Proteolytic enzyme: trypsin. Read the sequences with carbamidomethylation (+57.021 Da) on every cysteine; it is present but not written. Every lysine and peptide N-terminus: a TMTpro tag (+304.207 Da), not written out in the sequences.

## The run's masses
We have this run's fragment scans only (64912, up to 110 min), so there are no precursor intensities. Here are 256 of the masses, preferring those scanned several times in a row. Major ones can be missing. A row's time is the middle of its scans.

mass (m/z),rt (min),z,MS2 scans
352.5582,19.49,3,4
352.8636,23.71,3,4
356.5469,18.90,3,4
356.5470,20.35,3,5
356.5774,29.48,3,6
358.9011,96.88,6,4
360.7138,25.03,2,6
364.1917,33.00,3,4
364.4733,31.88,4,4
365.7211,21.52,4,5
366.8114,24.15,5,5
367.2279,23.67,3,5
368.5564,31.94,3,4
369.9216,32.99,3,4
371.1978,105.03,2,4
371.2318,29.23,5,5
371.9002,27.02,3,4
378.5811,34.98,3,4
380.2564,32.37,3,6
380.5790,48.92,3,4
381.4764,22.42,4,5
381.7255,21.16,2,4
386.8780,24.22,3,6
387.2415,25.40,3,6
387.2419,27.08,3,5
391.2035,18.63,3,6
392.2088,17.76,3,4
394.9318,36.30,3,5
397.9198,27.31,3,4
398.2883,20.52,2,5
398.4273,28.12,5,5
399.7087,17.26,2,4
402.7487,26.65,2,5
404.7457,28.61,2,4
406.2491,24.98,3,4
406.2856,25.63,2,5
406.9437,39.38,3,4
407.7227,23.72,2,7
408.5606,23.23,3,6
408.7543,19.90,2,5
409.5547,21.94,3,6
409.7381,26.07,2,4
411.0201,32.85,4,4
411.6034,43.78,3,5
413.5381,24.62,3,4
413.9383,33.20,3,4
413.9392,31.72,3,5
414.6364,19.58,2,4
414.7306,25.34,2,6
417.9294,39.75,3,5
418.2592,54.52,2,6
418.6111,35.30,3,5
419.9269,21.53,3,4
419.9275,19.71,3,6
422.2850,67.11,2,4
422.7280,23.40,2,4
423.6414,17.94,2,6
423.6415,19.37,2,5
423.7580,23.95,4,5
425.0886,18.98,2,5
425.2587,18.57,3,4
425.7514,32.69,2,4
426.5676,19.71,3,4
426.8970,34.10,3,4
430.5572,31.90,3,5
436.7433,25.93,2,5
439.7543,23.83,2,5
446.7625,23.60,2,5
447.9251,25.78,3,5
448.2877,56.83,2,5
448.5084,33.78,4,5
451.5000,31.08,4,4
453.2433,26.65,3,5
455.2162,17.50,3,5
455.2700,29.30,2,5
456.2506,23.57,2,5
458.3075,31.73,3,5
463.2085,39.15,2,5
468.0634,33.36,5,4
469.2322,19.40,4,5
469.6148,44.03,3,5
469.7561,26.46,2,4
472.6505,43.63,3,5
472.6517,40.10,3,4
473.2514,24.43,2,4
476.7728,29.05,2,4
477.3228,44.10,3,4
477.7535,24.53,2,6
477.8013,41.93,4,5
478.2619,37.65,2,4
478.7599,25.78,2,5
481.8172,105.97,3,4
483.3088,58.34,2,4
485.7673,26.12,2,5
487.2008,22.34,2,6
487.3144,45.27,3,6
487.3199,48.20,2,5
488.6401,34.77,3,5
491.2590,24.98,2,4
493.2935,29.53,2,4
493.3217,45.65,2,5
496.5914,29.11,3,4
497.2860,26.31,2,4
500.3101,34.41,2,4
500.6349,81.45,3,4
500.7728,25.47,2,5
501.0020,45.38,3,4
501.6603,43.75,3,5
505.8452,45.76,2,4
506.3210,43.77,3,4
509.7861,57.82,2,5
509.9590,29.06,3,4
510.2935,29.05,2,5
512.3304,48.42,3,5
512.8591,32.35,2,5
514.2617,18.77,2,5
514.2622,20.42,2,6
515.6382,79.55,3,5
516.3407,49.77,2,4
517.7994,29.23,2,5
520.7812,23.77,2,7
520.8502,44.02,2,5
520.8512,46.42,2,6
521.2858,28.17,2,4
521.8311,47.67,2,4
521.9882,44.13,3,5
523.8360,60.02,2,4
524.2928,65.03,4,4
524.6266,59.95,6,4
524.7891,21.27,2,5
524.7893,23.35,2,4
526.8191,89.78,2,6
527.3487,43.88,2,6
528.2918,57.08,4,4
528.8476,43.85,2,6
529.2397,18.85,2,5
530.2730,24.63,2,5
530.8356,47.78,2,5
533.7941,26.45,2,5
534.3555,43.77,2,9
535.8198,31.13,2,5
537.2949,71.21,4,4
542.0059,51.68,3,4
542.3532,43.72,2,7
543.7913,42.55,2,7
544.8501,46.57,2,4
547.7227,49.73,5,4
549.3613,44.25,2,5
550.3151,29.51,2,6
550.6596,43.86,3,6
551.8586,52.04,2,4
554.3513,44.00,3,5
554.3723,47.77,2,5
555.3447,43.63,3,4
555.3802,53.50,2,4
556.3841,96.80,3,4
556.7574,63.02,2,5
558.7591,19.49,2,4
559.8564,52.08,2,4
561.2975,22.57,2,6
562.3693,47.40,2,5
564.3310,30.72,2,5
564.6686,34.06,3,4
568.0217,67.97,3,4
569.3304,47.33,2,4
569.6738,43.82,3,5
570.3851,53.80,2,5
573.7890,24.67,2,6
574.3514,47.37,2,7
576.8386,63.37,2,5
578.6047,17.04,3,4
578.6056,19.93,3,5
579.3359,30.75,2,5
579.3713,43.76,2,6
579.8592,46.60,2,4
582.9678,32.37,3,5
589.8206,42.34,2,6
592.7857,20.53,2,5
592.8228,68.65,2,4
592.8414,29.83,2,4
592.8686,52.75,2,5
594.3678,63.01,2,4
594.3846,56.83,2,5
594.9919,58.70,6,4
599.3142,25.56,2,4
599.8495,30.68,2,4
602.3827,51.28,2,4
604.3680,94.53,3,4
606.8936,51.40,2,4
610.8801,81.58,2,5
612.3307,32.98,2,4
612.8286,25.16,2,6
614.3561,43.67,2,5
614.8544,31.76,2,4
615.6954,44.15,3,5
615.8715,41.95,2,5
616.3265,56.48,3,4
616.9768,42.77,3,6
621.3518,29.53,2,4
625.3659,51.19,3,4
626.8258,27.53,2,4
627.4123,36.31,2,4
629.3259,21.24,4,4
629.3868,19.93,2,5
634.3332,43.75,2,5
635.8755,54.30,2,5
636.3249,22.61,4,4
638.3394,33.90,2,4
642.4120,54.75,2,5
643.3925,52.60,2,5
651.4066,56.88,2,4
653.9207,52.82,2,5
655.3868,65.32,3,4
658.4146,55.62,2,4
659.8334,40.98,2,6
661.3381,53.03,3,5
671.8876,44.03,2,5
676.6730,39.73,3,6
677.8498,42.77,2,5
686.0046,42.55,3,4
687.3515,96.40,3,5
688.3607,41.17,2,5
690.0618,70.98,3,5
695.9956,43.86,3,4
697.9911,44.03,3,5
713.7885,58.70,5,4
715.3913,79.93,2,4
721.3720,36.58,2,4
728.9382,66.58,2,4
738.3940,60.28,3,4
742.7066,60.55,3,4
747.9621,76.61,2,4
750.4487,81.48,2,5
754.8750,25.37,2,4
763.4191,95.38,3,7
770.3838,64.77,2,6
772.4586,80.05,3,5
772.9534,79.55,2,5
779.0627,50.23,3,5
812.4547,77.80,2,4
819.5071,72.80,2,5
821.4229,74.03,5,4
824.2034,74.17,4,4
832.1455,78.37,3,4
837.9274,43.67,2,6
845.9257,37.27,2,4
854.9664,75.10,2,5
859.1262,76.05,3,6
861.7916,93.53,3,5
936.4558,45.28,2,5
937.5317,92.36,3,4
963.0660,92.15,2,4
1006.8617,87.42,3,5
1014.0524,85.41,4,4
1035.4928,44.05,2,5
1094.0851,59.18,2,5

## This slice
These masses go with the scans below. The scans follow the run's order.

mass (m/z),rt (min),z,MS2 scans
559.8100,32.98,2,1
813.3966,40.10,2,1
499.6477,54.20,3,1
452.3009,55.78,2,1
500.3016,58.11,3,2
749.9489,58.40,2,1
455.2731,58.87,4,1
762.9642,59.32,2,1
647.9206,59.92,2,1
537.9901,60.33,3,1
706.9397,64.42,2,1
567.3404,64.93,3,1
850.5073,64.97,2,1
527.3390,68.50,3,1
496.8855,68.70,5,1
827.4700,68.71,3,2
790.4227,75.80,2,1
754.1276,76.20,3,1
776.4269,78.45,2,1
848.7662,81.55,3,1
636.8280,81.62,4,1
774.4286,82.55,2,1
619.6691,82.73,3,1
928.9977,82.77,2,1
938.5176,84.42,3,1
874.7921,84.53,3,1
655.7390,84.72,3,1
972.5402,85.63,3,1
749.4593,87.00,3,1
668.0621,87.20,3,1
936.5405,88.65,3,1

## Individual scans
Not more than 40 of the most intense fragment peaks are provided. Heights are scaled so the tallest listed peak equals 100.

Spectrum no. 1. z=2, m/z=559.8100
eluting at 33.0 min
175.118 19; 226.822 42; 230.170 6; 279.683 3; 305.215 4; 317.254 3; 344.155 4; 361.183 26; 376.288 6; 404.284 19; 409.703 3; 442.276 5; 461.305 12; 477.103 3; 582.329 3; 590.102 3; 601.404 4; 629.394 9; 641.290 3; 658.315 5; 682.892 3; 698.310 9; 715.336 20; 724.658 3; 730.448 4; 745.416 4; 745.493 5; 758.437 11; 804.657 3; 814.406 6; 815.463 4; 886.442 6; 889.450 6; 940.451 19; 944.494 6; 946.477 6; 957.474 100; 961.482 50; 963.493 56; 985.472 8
Proposed peptide: VGPAEGER
Certainty: confident, 99%
What each peak is:
m/z 175.118: y1
m/z 305.215: cleaved tag
m/z 344.155: y3-NH3
m/z 361.183: y3
m/z 376.288: a1
m/z 404.284: b1
m/z 461.305: b2
m/z 601.404: a4
m/z 629.394: b4
m/z 641.290: y6-NH3
m/z 658.315: y6
m/z 698.310: y7-NH3
m/z 715.336: y7
m/z 758.437: b5
m/z 815.463: b6
m/z 944.494: b7

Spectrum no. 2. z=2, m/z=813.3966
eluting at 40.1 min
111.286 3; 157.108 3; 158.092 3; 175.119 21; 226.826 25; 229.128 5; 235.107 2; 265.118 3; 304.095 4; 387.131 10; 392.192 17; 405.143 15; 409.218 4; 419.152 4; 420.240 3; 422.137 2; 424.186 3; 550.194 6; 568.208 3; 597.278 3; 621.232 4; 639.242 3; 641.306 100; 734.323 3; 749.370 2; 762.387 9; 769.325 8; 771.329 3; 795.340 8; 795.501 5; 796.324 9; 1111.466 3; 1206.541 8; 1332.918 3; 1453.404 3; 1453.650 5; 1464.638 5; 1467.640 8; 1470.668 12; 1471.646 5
Proposed peptide: DSNQDSCLINR
Certainty: leaning, 80%
Alternatives: anything else, doubtful, 20%
What each peak is:
m/z 157.108: y1-H2O
m/z 158.092: y1-NH3
m/z 175.119: y1
m/z 420.240: b1
m/z 749.370: b4
m/z 762.387: y6
m/z 1111.466: b7
m/z 1206.541: y10

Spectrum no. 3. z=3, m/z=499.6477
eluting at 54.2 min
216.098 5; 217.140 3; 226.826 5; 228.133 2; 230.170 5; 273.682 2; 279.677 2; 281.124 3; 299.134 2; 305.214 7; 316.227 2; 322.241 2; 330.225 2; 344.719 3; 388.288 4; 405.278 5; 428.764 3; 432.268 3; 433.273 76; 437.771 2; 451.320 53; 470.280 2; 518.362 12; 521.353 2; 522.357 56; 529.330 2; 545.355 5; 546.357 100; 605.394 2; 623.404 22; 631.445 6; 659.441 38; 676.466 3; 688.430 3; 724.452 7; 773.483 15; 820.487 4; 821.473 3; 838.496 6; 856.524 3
Proposed peptide: QLINTTAK
Certainty: confident, 99%
What each peak is:
m/z 216.098: internal NT
m/z 228.133: internal IN
m/z 305.214: cleaved tag
m/z 405.278: a1
m/z 433.273: b1
m/z 451.320: y1
m/z 518.362: a2
m/z 522.357: y2
m/z 529.330: b2-NH3
m/z 546.357: b2
m/z 605.394: y3-H2O
m/z 623.404: y3
m/z 631.445: a3
m/z 659.441: b3
m/z 724.452: y4
m/z 773.483: b4
m/z 820.487: y5-H2O
m/z 821.473: y5-NH3
m/z 838.496: y5
m/z 856.524: b5-H2O

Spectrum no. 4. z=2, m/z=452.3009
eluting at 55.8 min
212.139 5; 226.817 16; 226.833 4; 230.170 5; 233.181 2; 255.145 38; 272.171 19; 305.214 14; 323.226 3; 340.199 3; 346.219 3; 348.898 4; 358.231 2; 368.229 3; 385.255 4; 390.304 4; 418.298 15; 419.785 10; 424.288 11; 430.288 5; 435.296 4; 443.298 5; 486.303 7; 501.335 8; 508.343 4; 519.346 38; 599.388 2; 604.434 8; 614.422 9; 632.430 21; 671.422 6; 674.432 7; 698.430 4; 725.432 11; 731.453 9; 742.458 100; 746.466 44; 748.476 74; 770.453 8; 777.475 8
Proposed peptide: not identified

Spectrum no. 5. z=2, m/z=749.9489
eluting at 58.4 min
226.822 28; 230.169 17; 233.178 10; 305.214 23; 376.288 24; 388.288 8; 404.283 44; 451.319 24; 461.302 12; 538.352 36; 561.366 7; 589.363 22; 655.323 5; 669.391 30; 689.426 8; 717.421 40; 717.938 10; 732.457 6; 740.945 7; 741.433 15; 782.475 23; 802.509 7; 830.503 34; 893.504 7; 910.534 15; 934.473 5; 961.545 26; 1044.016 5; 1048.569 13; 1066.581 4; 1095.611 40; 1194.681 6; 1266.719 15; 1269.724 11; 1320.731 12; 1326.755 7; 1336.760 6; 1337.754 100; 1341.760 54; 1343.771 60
Proposed peptide: VGQQLMSK
Certainty: confident, 99%
What each peak is:
m/z 305.214: cleaved tag
m/z 376.288: a1
m/z 404.283: b1
m/z 451.319: y1
m/z 461.302: b2
m/z 538.352: y2
m/z 561.366: a3
m/z 589.363: b3
m/z 669.391: y3
m/z 689.426: a4
m/z 717.421: b4
m/z 740.945: precursor-H2O++
m/z 741.433: precursor-NH3++
m/z 782.475: y4
m/z 802.509: a5
m/z 830.503: b5
m/z 893.504: y5-NH3
m/z 910.534: y5
m/z 961.545: b6
m/z 1048.569: b7
m/z 1095.611: y7

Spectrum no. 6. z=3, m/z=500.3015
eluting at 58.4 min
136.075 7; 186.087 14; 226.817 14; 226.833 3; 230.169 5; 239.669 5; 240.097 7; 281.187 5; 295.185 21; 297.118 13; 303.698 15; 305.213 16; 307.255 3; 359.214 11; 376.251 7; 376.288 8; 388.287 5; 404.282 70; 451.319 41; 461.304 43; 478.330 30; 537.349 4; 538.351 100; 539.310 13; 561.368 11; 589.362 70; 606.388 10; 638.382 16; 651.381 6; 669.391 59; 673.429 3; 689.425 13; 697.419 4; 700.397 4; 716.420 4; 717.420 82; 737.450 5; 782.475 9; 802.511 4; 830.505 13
The same neutral mass as scan 5, at another charge and at about the same time. Shared peaks include scan 5's b2, b3, b4, b5, y1, y2, y3 and y4.
Proposed peptide: VGQQLMSK
Certainty: confident, 99%
What each peak is:
m/z 186.087: internal GQ
m/z 305.213: cleaved tag
m/z 376.288: a1
m/z 404.282: b1
m/z 451.319: y1
m/z 461.304: b2
m/z 538.351: y2
m/z 539.310: y7-H2O++
m/z 561.368: a3
m/z 589.362: b3
m/z 651.381: y3-H2O
m/z 669.391: y3
m/z 689.425: a4
m/z 700.397: b4-NH3
m/z 717.420: b4
m/z 782.475: y4
m/z 802.511: a5
m/z 830.505: b5

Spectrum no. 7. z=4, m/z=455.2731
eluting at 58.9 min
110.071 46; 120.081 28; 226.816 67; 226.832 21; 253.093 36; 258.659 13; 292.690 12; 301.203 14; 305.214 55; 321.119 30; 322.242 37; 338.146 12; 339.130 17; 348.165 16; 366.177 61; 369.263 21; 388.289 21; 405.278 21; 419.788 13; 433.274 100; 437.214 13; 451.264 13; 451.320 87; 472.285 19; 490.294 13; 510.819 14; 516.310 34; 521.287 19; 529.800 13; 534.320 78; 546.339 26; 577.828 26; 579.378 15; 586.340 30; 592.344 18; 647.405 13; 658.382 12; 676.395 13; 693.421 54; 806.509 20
Proposed peptide: QTLIDHLNQK
Certainty: confident, 99%
What each peak is:
m/z 110.071: imm(H)
m/z 253.093: internal DH
m/z 305.214: cleaved tag
m/z 366.177: internal IDH
m/z 405.278: a1
m/z 433.274: b1
m/z 451.320: y1
m/z 472.285: y5++
m/z 516.310: b2-H2O
m/z 521.287: y6-NH3++
m/z 529.800: y6++
m/z 534.320: b2
m/z 577.828: y7-NH3++
m/z 579.378: y2
m/z 586.340: y7++
m/z 647.405: b3
m/z 676.395: y3-NH3
m/z 693.421: y3
m/z 806.509: y4

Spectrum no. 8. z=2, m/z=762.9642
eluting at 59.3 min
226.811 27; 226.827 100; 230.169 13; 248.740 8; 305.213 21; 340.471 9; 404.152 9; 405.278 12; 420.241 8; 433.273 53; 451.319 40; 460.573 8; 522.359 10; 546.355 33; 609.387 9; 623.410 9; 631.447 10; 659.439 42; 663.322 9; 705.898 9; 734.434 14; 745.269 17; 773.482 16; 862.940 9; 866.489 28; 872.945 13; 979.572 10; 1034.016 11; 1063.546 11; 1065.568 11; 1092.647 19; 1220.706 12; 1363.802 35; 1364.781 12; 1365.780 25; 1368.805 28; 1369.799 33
Against scan 3, the neutral mass is about 27.99 Da heavier. Shared peaks include that scan's b1, b2, b3, b4, y1, y2 and y3. Moved by the same mass: that scan's y5 to 866.489.
Proposed peptide: QLINT[Formyl]TAK
Certainty: leaning, 80%
Alternatives: QLINTT[Formyl]AK, doubtful, 10%
Same sequence; the site is what is uncertain.
What each peak is under the best match:
m/z 305.213: cleaved tag
m/z 405.278: a1
m/z 433.273: b1
m/z 451.319: y1
m/z 522.359: y2
m/z 546.355: b2
m/z 623.410: y3
m/z 631.447: a3
m/z 659.439: b3
m/z 734.434: y4-H2O
m/z 773.482: b4
m/z 866.489: y5
m/z 979.572: y6
m/z 1092.647: y7

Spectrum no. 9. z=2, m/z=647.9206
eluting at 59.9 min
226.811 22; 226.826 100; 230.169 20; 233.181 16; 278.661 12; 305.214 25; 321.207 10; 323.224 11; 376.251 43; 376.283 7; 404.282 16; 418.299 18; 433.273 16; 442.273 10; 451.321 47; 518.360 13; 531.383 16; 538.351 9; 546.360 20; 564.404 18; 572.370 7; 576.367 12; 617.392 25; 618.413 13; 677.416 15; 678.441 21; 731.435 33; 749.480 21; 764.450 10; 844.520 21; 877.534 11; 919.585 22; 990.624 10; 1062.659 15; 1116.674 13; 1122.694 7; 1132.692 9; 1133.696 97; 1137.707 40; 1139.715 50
Proposed peptide: AGLANLK
Certainty: fairly confident, 90%
What each peak is:
m/z 305.214: cleaved tag
m/z 376.251: b1
m/z 433.273: b2
m/z 451.321: y1
m/z 518.360: a3
m/z 546.360: b3
m/z 564.404: y2
m/z 617.392: b4
m/z 678.441: y3
m/z 731.435: b5
m/z 749.480: y4
m/z 844.520: b6
m/z 919.585: y6

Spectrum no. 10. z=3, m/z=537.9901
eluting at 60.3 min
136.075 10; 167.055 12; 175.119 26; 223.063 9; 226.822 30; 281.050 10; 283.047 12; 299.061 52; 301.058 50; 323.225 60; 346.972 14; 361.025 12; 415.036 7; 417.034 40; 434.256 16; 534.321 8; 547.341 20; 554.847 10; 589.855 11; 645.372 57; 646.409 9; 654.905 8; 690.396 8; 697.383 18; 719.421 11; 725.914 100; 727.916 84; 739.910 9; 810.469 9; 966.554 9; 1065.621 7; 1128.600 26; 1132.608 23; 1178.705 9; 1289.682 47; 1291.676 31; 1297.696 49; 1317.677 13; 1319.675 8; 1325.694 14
Proposed peptide: ELVETKER
Certainty: fairly confident, 90%
What each peak is:
m/z 175.119: y1
m/z 434.256: b1
m/z 547.341: b2
m/z 589.855: y7++
m/z 646.409: b3
m/z 654.905: b6++
m/z 719.421: b7++
m/z 966.554: y5
m/z 1065.621: y6
m/z 1178.705: y7

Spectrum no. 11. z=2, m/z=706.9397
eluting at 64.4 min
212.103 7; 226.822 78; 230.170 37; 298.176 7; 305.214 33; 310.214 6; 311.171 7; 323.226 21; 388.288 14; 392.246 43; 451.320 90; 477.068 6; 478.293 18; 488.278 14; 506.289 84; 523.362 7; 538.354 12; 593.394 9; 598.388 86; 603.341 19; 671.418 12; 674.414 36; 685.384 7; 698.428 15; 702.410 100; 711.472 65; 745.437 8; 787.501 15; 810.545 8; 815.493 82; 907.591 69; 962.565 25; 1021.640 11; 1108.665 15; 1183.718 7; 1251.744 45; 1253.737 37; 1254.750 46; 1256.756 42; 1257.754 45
Proposed peptide: SNPVIFK
Certainty: confident, 99%
What each peak is:
m/z 212.103: internal NP
m/z 305.214: cleaved tag
m/z 310.214: internal PVI
m/z 311.171: internal NPV
m/z 392.246: b1
m/z 451.320: y1
m/z 478.293: a2
m/z 488.278: b2-H2O
m/z 506.289: b2
m/z 598.388: y2
m/z 603.341: b3
m/z 674.414: a4
m/z 685.384: b4-NH3
m/z 698.428: precursor-NH3++
m/z 702.410: b4
m/z 711.472: y3
m/z 787.501: a5
m/z 810.545: y4
m/z 815.493: b5
m/z 907.591: y5
m/z 962.565: b6
m/z 1021.640: y6

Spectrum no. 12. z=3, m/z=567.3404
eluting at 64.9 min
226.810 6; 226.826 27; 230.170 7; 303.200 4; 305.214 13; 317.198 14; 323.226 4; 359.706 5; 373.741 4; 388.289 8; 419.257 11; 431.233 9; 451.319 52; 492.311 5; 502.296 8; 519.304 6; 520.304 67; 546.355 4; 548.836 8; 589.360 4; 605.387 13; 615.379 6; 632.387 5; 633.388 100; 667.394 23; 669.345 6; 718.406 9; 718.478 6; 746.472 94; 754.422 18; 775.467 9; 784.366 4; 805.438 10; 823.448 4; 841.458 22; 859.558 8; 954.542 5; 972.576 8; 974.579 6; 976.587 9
Proposed peptide: NTLLLSSTDK
Certainty: confident, 99%
What each peak is:
m/z 305.214: cleaved tag
m/z 419.257: b1
m/z 451.319: y1
m/z 492.311: a2
m/z 502.296: b2-H2O
m/z 520.304: b2
m/z 605.387: a3
m/z 615.379: b3-H2O
m/z 633.388: b3
m/z 667.394: y3
m/z 718.478: a4
m/z 746.472: b4
m/z 754.422: y4
m/z 823.448: y5-H2O
m/z 841.458: y5
m/z 859.558: b5
m/z 954.542: y6

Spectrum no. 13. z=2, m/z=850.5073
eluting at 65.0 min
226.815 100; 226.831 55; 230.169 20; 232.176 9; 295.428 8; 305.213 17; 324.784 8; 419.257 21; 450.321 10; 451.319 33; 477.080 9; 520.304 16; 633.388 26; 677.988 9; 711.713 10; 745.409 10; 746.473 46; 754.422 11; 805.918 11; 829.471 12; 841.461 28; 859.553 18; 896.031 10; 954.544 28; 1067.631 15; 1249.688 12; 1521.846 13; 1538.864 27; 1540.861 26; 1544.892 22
The same neutral mass as scan 12, in a different charge state and at about the same time. Recurring here: that scan's b2, b3, b4, b5, y1, y4, y5 and y6.
Proposed peptide: NTLLLSSTDK
Certainty: confident, 99%
What each peak is:
m/z 305.213: cleaved tag
m/z 419.257: b1
m/z 451.319: y1
m/z 520.304: b2
m/z 633.388: b3
m/z 746.473: b4
m/z 754.422: y4
m/z 841.461: y5
m/z 859.553: b5
m/z 954.544: y6
m/z 1067.631: y7
m/z 1249.688: b9

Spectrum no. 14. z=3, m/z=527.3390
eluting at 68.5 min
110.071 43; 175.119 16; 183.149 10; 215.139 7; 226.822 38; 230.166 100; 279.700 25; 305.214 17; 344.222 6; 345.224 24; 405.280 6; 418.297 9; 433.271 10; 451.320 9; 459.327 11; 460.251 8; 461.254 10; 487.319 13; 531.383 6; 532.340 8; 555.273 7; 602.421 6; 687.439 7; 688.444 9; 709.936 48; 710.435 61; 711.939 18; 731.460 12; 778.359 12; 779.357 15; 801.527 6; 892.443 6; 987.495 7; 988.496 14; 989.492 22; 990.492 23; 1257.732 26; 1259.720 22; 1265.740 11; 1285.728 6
Proposed peptide: LLAEIKER
Certainty: fairly confident, 85%
Alternatives: anything else, doubtful, 15%
What each peak is:
m/z 175.119: y1
m/z 305.214: cleaved tag
m/z 418.297: b1
m/z 531.383: b2
m/z 602.421: b3
m/z 731.460: b4

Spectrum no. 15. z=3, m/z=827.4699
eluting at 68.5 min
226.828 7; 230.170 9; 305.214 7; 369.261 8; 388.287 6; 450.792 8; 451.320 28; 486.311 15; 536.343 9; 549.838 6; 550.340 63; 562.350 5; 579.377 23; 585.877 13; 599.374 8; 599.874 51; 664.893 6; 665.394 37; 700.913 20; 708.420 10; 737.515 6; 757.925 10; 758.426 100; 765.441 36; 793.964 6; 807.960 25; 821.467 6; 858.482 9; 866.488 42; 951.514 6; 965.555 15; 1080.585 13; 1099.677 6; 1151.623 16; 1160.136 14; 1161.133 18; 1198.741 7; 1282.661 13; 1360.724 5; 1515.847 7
Proposed peptide: KYAQVMADVTGEQK
Certainty: confident, 99%
What each peak is:
m/z 305.214: cleaved tag
m/z 369.261: b1++
m/z 450.792: b2++
m/z 451.320: y1
m/z 486.311: b3++
m/z 550.340: b4++
m/z 562.350: y2-NH3
m/z 579.377: y2
m/z 599.874: b5++
m/z 665.394: b6++
m/z 700.913: b7++
m/z 708.420: y3
m/z 737.515: b1
m/z 758.426: b8++
m/z 765.441: y4
m/z 807.960: b9++
m/z 821.467: precursor-H2O+++
m/z 858.482: b10++
m/z 866.488: y5
m/z 951.514: b12++
m/z 965.555: y6
m/z 1080.585: y7
m/z 1099.677: b4
m/z 1151.623: y8
m/z 1198.741: b5
m/z 1282.661: y9
m/z 1515.847: b8

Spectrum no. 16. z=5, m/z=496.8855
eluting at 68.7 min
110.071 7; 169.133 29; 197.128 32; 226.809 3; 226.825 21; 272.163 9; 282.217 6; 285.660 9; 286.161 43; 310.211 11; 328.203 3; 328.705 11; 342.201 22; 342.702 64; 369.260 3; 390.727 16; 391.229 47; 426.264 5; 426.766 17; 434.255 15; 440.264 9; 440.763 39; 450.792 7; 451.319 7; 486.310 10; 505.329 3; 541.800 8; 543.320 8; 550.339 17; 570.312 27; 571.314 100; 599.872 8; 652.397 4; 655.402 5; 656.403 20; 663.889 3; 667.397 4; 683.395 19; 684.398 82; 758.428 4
The same neutral mass as scan 15, at another charge and at about the same time. The peaks in common include scan 15's b1++, b2++, b3++, b4++, b5++, b8++ and y1.
Proposed peptide: KYAQVMADVTGEQK
Certainty: fairly confident, 90%
What each peak is:
m/z 369.260: b1++
m/z 450.792: b2++
m/z 451.319: y1
m/z 486.310: b3++
m/z 550.339: b4++
m/z 599.872: b5++
m/z 758.428: b8++

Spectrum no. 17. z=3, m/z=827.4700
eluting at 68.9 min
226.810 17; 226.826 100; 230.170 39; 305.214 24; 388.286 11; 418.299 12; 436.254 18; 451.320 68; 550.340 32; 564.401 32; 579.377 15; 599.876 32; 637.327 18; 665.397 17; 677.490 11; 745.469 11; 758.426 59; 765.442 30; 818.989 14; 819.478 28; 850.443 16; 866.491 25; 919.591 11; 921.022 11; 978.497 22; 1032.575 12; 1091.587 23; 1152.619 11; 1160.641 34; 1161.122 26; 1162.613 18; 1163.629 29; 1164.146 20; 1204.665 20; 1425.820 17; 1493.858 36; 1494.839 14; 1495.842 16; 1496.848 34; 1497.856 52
The same precursor as scan 15 and at about the same time. The peaks in common include that scan's b4++, b5++, b6++, b8++, y1, y2, y4 and y5.
Proposed peptide: KYAQVMADVTGEQK
Certainty: confident, 99%
What each peak is:
m/z 305.214: cleaved tag
m/z 451.320: y1
m/z 550.340: b4++
m/z 579.377: y2
m/z 599.876: b5++
m/z 665.397: b6++
m/z 758.426: b8++
m/z 765.442: y4
m/z 866.491: y5

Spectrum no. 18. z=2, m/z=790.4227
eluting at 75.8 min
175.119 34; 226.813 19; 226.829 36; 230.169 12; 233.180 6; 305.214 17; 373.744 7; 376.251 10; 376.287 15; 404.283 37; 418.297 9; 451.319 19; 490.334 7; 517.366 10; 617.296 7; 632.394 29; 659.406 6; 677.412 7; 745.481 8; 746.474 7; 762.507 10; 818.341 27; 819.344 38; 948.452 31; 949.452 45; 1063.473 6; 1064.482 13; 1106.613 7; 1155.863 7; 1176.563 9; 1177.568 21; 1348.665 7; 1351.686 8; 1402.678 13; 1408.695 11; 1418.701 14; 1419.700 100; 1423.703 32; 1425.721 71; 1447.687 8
Proposed peptide: VIDIW[Dioxidation]AAANDR
Certainty: fairly confident, 90%
What each peak is:
m/z 175.119: y1
m/z 305.214: cleaved tag
m/z 376.287: a1
m/z 404.283: b1
m/z 517.366: b2
m/z 617.296: y6
m/z 632.394: b3
m/z 745.481: b4
m/z 818.341: y7-NH3
m/z 948.452: y8
m/z 1063.473: y9
m/z 1176.563: y10

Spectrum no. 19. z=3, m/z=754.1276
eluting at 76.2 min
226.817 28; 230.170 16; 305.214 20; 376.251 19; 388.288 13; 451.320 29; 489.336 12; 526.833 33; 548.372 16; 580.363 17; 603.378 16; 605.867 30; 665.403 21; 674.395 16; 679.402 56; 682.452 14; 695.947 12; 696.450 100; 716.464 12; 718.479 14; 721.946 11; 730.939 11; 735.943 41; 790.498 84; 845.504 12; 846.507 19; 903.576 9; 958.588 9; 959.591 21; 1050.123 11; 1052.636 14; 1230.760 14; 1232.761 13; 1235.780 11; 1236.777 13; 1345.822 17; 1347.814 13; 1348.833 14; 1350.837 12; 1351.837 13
Proposed peptide: SKLDGTFIPLEK
Certainty: confident, 99%
What each peak is:
m/z 305.214: cleaved tag
m/z 451.320: y1
m/z 526.833: b4++
m/z 580.363: y2
m/z 605.867: b6++
m/z 679.402: b7++
m/z 735.943: b8++
m/z 790.498: y4
m/z 903.576: y5
Likely co-fragmented peptide: ALNIELKP/2 at m/z 753.48, with b2 489.336, y2 548.372, b3 603.378, b4 716.464, b5 845.504, b6 958.588

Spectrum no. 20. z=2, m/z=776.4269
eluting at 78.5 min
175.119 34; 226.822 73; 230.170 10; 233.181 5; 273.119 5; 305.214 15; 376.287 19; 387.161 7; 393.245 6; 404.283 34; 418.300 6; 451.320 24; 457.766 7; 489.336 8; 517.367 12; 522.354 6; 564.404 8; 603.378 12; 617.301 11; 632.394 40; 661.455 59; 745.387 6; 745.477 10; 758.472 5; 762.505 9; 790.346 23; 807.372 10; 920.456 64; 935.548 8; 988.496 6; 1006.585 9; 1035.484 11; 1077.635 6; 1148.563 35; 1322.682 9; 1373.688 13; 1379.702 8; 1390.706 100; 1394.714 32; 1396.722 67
Compared with scan 18, the neutral mass is about 27.99 Da lighter. Shared peaks include that scan's b1, b2, b3, b4, y1 and y6. Shifted by that mass: that scan's y8 to 920.456, y9 to 1035.484, y10 to 1148.563.
Proposed peptide: VIDIW[Trp->Kynurenin]AAANDR
Certainty: fairly confident, 90%
What each peak is:
m/z 175.119: y1
m/z 273.119: y2-NH3
m/z 305.214: cleaved tag
m/z 376.287: a1
m/z 387.161: y3-NH3
m/z 404.283: b1
m/z 517.367: b2
m/z 617.301: y6
m/z 632.394: b3
m/z 745.477: b4
m/z 790.346: y7-NH3
m/z 807.372: y7
m/z 920.456: y8
m/z 935.548: b5
m/z 1006.585: b6
m/z 1035.484: y9
m/z 1077.635: b7
m/z 1148.563: y10

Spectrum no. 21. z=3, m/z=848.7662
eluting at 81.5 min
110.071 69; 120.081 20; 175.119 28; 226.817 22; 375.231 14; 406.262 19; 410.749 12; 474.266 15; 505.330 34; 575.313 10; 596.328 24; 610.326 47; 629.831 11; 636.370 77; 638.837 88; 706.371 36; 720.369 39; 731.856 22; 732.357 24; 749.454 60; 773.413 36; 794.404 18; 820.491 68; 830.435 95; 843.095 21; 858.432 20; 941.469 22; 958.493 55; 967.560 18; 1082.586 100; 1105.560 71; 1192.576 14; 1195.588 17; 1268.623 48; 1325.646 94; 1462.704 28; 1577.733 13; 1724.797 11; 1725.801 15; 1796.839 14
Proposed peptide: TVMLAFDHGYFQGPTTGLER
Certainty: confident, 99%
What each peak is:
m/z 110.071: imm(H)
m/z 120.081: imm(F)
m/z 175.119: y1
m/z 406.262: b1
m/z 474.266: y4
m/z 505.330: b2
m/z 575.313: y5
m/z 610.326: b8++
m/z 629.831: b9-H2O++
m/z 636.370: b3
m/z 638.837: b9++
m/z 720.369: b10++
m/z 731.856: y13++
m/z 732.357: y13++ iso1
m/z 749.454: b4
m/z 773.413: y7
m/z 820.491: b5
m/z 830.435: y8
m/z 843.095: precursor-NH3+++
m/z 941.469: y9-NH3
m/z 958.493: y9
m/z 967.560: b6
m/z 1082.586: b7
m/z 1105.560: y10
m/z 1268.623: y11
m/z 1325.646: y12
m/z 1462.704: y13
m/z 1577.733: y14
m/z 1724.797: y15
m/z 1725.801: y15 iso1

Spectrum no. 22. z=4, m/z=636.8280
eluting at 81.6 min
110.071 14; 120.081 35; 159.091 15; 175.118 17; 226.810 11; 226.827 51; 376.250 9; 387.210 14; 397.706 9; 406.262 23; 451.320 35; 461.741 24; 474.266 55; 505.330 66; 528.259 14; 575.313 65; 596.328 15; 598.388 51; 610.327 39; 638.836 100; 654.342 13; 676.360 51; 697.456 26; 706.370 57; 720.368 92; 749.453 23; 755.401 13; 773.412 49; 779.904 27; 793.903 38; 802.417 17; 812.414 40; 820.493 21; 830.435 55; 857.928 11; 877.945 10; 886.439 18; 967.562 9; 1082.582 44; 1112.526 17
The same neutral mass as scan 21, at another charge and at about the same time. The peaks in common include that scan's b8++, b9++, b10++, y1, y4, y5, y7 and y8.
Proposed peptide: TVMLAFDHGYFQGPTTGLER
Certainty: confident, 99%
What each peak is:
m/z 110.071: imm(H)
m/z 120.081: imm(F)
m/z 175.118: y1
m/z 387.210: y7++
m/z 406.262: b1
m/z 474.266: y4
m/z 505.330: b2
m/z 575.313: y5
m/z 610.327: b8++
m/z 638.836: b9++
m/z 676.360: y6
m/z 720.368: b10++
m/z 749.453: b4
m/z 755.401: y7-H2O
m/z 773.412: y7
m/z 793.903: b11++
m/z 820.493: b5
m/z 830.435: y8
m/z 857.928: b12++
m/z 886.439: b13++
m/z 967.562: b6
m/z 1082.582: b7
Likely co-fragmented peptide: AYDTGWGGVVFK/3 at m/z 636.69, with y1 451.320, y2 598.388, b3 654.342, y3 697.456, b5 812.414, b8 1112.526

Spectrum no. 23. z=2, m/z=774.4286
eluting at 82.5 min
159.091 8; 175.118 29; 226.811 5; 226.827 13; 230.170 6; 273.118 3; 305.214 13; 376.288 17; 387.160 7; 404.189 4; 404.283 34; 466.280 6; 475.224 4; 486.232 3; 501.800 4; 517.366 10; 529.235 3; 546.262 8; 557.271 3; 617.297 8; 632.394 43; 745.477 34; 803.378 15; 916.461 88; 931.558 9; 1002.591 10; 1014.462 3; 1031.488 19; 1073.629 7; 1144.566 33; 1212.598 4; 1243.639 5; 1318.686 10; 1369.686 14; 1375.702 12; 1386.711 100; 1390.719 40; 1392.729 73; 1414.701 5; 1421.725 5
Relative to scan 20, the neutral mass is about 4.00 Da lighter. The peaks in common include that scan's b1, b2, b3, b4, y1 and y6. Moved by the same mass: scan 20's b5 to 931.558, b6 to 1002.591, b7 to 1073.629, y7 to 803.378, y8 to 916.461.
Proposed peptide: VIDIWAAANDR
Certainty: confident, 99%
What each peak is:
m/z 159.091: imm(W)
m/z 175.118: y1
m/z 273.118: y2-NH3
m/z 305.214: cleaved tag
m/z 376.288: a1
m/z 387.160: y3-NH3
m/z 404.189: y3
m/z 404.283: b1
m/z 475.224: y4
m/z 486.232: internal DIWA
m/z 517.366: b2
m/z 529.235: y5-NH3
m/z 546.262: y5
m/z 617.297: y6
m/z 632.394: b3
m/z 745.477: b4
m/z 803.378: y7
m/z 916.461: y8
m/z 931.558: b5
m/z 1002.591: b6
m/z 1014.462: y9-NH3
m/z 1031.488: y9
m/z 1073.629: b7
m/z 1144.566: y10

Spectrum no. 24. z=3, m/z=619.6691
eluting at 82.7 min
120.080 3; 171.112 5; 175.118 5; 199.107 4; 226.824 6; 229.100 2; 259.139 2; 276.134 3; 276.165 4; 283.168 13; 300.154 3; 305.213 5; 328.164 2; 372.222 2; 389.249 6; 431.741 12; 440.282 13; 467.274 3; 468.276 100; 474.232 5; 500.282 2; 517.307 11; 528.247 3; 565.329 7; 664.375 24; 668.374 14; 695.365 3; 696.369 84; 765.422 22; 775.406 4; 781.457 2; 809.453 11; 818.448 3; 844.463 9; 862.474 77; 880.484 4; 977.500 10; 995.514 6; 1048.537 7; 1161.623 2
Proposed peptide: YPMLADPTFQLTR
Certainty: confident, 99%
What each peak is:
m/z 120.080: imm(F)
m/z 171.112: internal PT-CO
m/z 175.118: y1
m/z 199.107: internal PT
m/z 229.100: internal PM
m/z 259.139: y2-NH3
m/z 276.134: internal FQ
m/z 276.165: y2
m/z 300.154: internal LAD
m/z 305.213: cleaved tag
m/z 372.222: y3-NH3
m/z 389.249: y3
m/z 431.741: y7++
m/z 440.282: a1
m/z 468.276: b1
m/z 474.232: internal PTFQ
m/z 500.282: y4-NH3
m/z 517.307: y4
m/z 528.247: internal PMLAD
m/z 565.329: b2
m/z 664.375: y5
m/z 668.374: a3
m/z 695.365: y12++
m/z 696.369: b3
m/z 765.422: y6
m/z 781.457: a4
m/z 809.453: b4
m/z 844.463: y7-H2O
m/z 862.474: y7
m/z 880.484: b5
m/z 977.500: y8
m/z 995.514: b6
m/z 1048.537: y9
m/z 1161.623: y10

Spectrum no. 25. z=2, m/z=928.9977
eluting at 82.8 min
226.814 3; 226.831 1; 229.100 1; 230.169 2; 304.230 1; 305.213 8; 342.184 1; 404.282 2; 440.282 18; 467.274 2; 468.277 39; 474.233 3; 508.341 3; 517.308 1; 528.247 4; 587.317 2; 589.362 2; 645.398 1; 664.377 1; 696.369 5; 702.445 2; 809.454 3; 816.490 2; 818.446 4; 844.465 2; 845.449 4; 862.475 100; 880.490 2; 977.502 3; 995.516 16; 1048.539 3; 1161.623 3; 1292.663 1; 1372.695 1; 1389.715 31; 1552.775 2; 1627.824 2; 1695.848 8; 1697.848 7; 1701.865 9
The same neutral mass as scan 24, at another charge and at about the same time. Shared peaks include that scan's b5, b6, y4, y5, y7, y8, y9 and y10.
Proposed peptide: YPMLADPTFQLTR
Certainty: confident, 99%
What each peak is:
m/z 229.100: internal PM
m/z 305.213: cleaved tag
m/z 342.184: internal PML
m/z 440.282: a1
m/z 468.277: b1
m/z 474.233: internal PTFQ
m/z 517.308: y4
m/z 528.247: internal PMLAD
m/z 587.317: internal PTFQL
m/z 664.377: y5
m/z 696.369: b3
m/z 809.454: b4
m/z 844.465: y7-H2O
m/z 845.449: y7-NH3
m/z 862.475: y7
m/z 880.490: b5
m/z 977.502: y8
m/z 995.516: b6
m/z 1048.539: y9
m/z 1161.623: y10
m/z 1292.663: y11
m/z 1372.695: y12-NH3
m/z 1389.715: y12

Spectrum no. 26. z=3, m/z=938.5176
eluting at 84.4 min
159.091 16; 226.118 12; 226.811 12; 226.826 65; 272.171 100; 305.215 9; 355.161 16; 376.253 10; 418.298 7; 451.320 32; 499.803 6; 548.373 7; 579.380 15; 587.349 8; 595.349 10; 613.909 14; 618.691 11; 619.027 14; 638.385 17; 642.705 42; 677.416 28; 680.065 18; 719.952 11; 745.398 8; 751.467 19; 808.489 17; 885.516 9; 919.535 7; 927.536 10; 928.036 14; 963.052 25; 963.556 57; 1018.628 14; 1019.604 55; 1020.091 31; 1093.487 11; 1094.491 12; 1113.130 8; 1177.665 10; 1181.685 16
Proposed peptide: YGIIGPIYPQEMQPETLQK
Certainty: fairly confident, 90%
What each peak is:
m/z 305.215: cleaved tag
m/z 355.161: internal PQE
m/z 451.320: y1
m/z 579.380: y2
m/z 638.385: b3
m/z 751.467: b4
m/z 808.489: b5
m/z 1018.628: b7
m/z 1019.604: y6
m/z 1181.685: b8

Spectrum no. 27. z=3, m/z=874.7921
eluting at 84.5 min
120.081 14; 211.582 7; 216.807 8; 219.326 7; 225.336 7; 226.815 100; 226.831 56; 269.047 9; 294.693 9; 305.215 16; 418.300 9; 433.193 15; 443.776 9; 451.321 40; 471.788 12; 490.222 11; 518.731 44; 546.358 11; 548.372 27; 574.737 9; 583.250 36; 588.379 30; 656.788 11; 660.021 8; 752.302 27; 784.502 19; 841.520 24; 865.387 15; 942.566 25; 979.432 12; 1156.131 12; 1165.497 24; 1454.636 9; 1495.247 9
Proposed peptide: none found

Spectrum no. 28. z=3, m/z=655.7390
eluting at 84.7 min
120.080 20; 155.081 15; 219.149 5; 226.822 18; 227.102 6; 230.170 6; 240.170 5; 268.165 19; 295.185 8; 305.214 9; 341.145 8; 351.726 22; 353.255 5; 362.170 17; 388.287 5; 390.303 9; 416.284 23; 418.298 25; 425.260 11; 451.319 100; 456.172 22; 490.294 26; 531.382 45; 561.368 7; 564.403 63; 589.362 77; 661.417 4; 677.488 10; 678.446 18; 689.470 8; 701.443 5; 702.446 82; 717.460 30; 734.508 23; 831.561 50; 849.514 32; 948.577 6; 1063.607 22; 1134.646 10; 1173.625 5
Proposed peptide: GQVIFVDAPGLIK
Certainty: confident, 99%
What each peak is:
m/z 120.080: imm(F)
m/z 155.081: internal PG
m/z 268.165: internal PGL
m/z 305.214: cleaved tag
m/z 341.145: internal DAPG
m/z 362.170: internal FVD
m/z 416.284: y5++
m/z 451.319: y1
m/z 490.294: b2
m/z 561.368: a3
m/z 564.403: y2
m/z 589.362: b3
m/z 677.488: y3
m/z 702.446: b4
m/z 734.508: y4
m/z 831.561: y5
m/z 849.514: b5
m/z 948.577: b6
m/z 1063.607: b7
m/z 1134.646: b8

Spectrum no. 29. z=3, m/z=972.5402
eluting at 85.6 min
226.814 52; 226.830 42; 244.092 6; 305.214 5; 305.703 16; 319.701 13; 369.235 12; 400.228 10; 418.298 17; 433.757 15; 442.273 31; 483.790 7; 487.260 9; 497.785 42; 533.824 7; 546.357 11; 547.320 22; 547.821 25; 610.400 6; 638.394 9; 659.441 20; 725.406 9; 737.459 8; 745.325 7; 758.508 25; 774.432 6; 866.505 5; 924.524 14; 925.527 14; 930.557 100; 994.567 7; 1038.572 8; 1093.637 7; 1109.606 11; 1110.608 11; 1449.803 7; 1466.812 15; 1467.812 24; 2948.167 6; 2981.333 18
Proposed peptide: HPVVEQVLNEPFIANPLNLSPQR
Certainty: confident, 99%
What each peak is:
m/z 305.214: cleaved tag
m/z 319.701: b3++
m/z 369.235: b4++
m/z 400.228: y3
m/z 433.757: b5++
m/z 442.273: b1
m/z 487.260: y4
m/z 497.785: b6++
m/z 547.320: b7++
m/z 547.821: b7++ iso1
m/z 610.400: a3
m/z 638.394: b3
m/z 725.406: b10++
m/z 737.459: b4
m/z 866.505: b5
m/z 924.524: y8
m/z 925.527: y8 iso1
m/z 994.567: b6
m/z 1038.572: y9
m/z 1093.637: b7
m/z 1109.606: y10
m/z 1110.608: y10 iso1
m/z 1449.803: b10
m/z 1466.812: y13
m/z 1467.812: y13 iso1

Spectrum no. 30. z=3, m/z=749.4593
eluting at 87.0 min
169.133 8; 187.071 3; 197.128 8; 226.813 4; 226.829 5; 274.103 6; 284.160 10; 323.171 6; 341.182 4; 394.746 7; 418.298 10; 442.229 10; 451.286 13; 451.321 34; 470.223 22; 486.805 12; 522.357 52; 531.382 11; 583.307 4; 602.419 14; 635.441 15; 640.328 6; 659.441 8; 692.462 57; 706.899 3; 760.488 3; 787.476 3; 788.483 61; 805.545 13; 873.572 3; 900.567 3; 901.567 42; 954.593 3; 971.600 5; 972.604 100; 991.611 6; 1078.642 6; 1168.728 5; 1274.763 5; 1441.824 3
Proposed peptide: LLAGELAPVSGEIGLAK
Certainty: confident, 99%
What each peak is:
m/z 169.133: internal PV-CO
m/z 187.071: internal GE
m/z 197.128: internal PV
m/z 274.103: internal SGE
m/z 284.160: internal PVS
m/z 341.182: internal PVSG
m/z 418.298: b1
m/z 451.321: y1
m/z 470.223: internal PVSGE
m/z 522.357: y2
m/z 531.382: b2
m/z 583.307: internal PVSGEI
m/z 602.419: b3
m/z 635.441: y3
m/z 659.441: b4
m/z 692.462: y4
m/z 760.488: a5
m/z 788.483: b5
m/z 805.545: y5
m/z 873.572: a6
m/z 901.567: b6
m/z 954.593: b7-H2O
m/z 972.604: b7
m/z 991.611: y7
m/z 1078.642: y8
m/z 1168.728: b9
m/z 1274.763: y10
m/z 1441.824: b12

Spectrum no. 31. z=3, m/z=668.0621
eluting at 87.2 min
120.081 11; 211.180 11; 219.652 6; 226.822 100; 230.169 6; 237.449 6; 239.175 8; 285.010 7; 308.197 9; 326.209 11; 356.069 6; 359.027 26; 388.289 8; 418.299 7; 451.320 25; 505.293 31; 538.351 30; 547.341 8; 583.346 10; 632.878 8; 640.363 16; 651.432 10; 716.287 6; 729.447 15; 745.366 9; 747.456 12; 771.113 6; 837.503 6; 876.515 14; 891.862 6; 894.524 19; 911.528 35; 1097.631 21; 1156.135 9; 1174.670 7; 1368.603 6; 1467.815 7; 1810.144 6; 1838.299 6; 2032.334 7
Proposed peptide: IELSFIGTDALSK
Certainty: confident, 99%
What each peak is:
m/z 120.081: imm(F)
m/z 418.299: b1
m/z 451.320: y1
m/z 538.351: y2
m/z 547.341: b2
m/z 651.432: y3
m/z 729.447: b4-H2O
m/z 747.456: b4
m/z 837.503: y5
m/z 876.515: b5-H2O
m/z 894.524: b5

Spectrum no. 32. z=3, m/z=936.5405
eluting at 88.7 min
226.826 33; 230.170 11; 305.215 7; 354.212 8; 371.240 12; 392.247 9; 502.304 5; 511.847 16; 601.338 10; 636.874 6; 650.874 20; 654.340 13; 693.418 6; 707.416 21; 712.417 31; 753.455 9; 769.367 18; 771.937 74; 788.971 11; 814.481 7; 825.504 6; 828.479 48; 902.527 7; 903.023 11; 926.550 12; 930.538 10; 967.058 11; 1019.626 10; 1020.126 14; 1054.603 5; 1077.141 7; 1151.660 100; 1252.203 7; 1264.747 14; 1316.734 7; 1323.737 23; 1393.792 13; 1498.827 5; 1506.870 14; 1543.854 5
Proposed peptide: SFDDKVLEIPQTLPMLPVR selected as M+1
Certainty: confident, 99%
What each peak is:
m/z 305.215: cleaved tag
m/z 354.212: y3-NH3
m/z 371.240: y3
m/z 392.247: b1
m/z 601.338: b5++
m/z 650.874: b6++
m/z 654.340: b3
m/z 707.416: b7++
m/z 712.417: y6
m/z 769.367: b4
m/z 771.937: b8++
m/z 825.504: y7
m/z 828.479: b9++
m/z 926.550: y8
m/z 930.538: precursor-NH3+++
m/z 1019.626: y15++
m/z 1020.126: y15++ iso1
m/z 1054.603: y9
m/z 1077.141: y16++
m/z 1151.660: y10
m/z 1264.747: y11
m/z 1393.792: y12
m/z 1506.870: y13

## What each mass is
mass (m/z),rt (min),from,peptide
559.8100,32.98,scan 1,VGPAEGER
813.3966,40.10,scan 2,DSNQDSCLINR (uncertain)
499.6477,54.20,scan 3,QLINTTAK
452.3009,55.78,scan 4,unassigned
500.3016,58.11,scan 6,VGQQLMSK
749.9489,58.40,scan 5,VGQQLMSK
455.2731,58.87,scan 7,QTLIDHLNQK
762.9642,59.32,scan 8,QLINT[Formyl]TAK (site uncertain)
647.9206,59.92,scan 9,AGLANLK
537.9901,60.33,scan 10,ELVETKER
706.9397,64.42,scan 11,SNPVIFK
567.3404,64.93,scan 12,NTLLLSSTDK
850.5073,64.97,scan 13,NTLLLSSTDK
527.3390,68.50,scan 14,LLAEIKER
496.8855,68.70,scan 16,KYAQVMADVTGEQK
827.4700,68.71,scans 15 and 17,KYAQVMADVTGEQK
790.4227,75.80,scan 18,VIDIW[Dioxidation]AAANDR
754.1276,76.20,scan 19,SKLDGTFIPLEK
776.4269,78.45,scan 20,VIDIW[Trp->Kynurenin]AAANDR
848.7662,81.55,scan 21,TVMLAFDHGYFQGPTTGLER
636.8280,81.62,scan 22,TVMLAFDHGYFQGPTTGLER
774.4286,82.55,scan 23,VIDIWAAANDR
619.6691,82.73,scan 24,YPMLADPTFQLTR
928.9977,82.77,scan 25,YPMLADPTFQLTR
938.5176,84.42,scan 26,YGIIGPIYPQEMQPETLQK
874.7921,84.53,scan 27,unassigned
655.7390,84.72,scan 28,GQVIFVDAPGLIK
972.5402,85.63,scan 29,HPVVEQVLNEPFIANPLNLSPQR
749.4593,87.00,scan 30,LLAGELAPVSGEIGLAK
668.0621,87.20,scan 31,IELSFIGTDALSK
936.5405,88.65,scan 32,SFDDKVLEIPQTLPMLPVR selected as M+1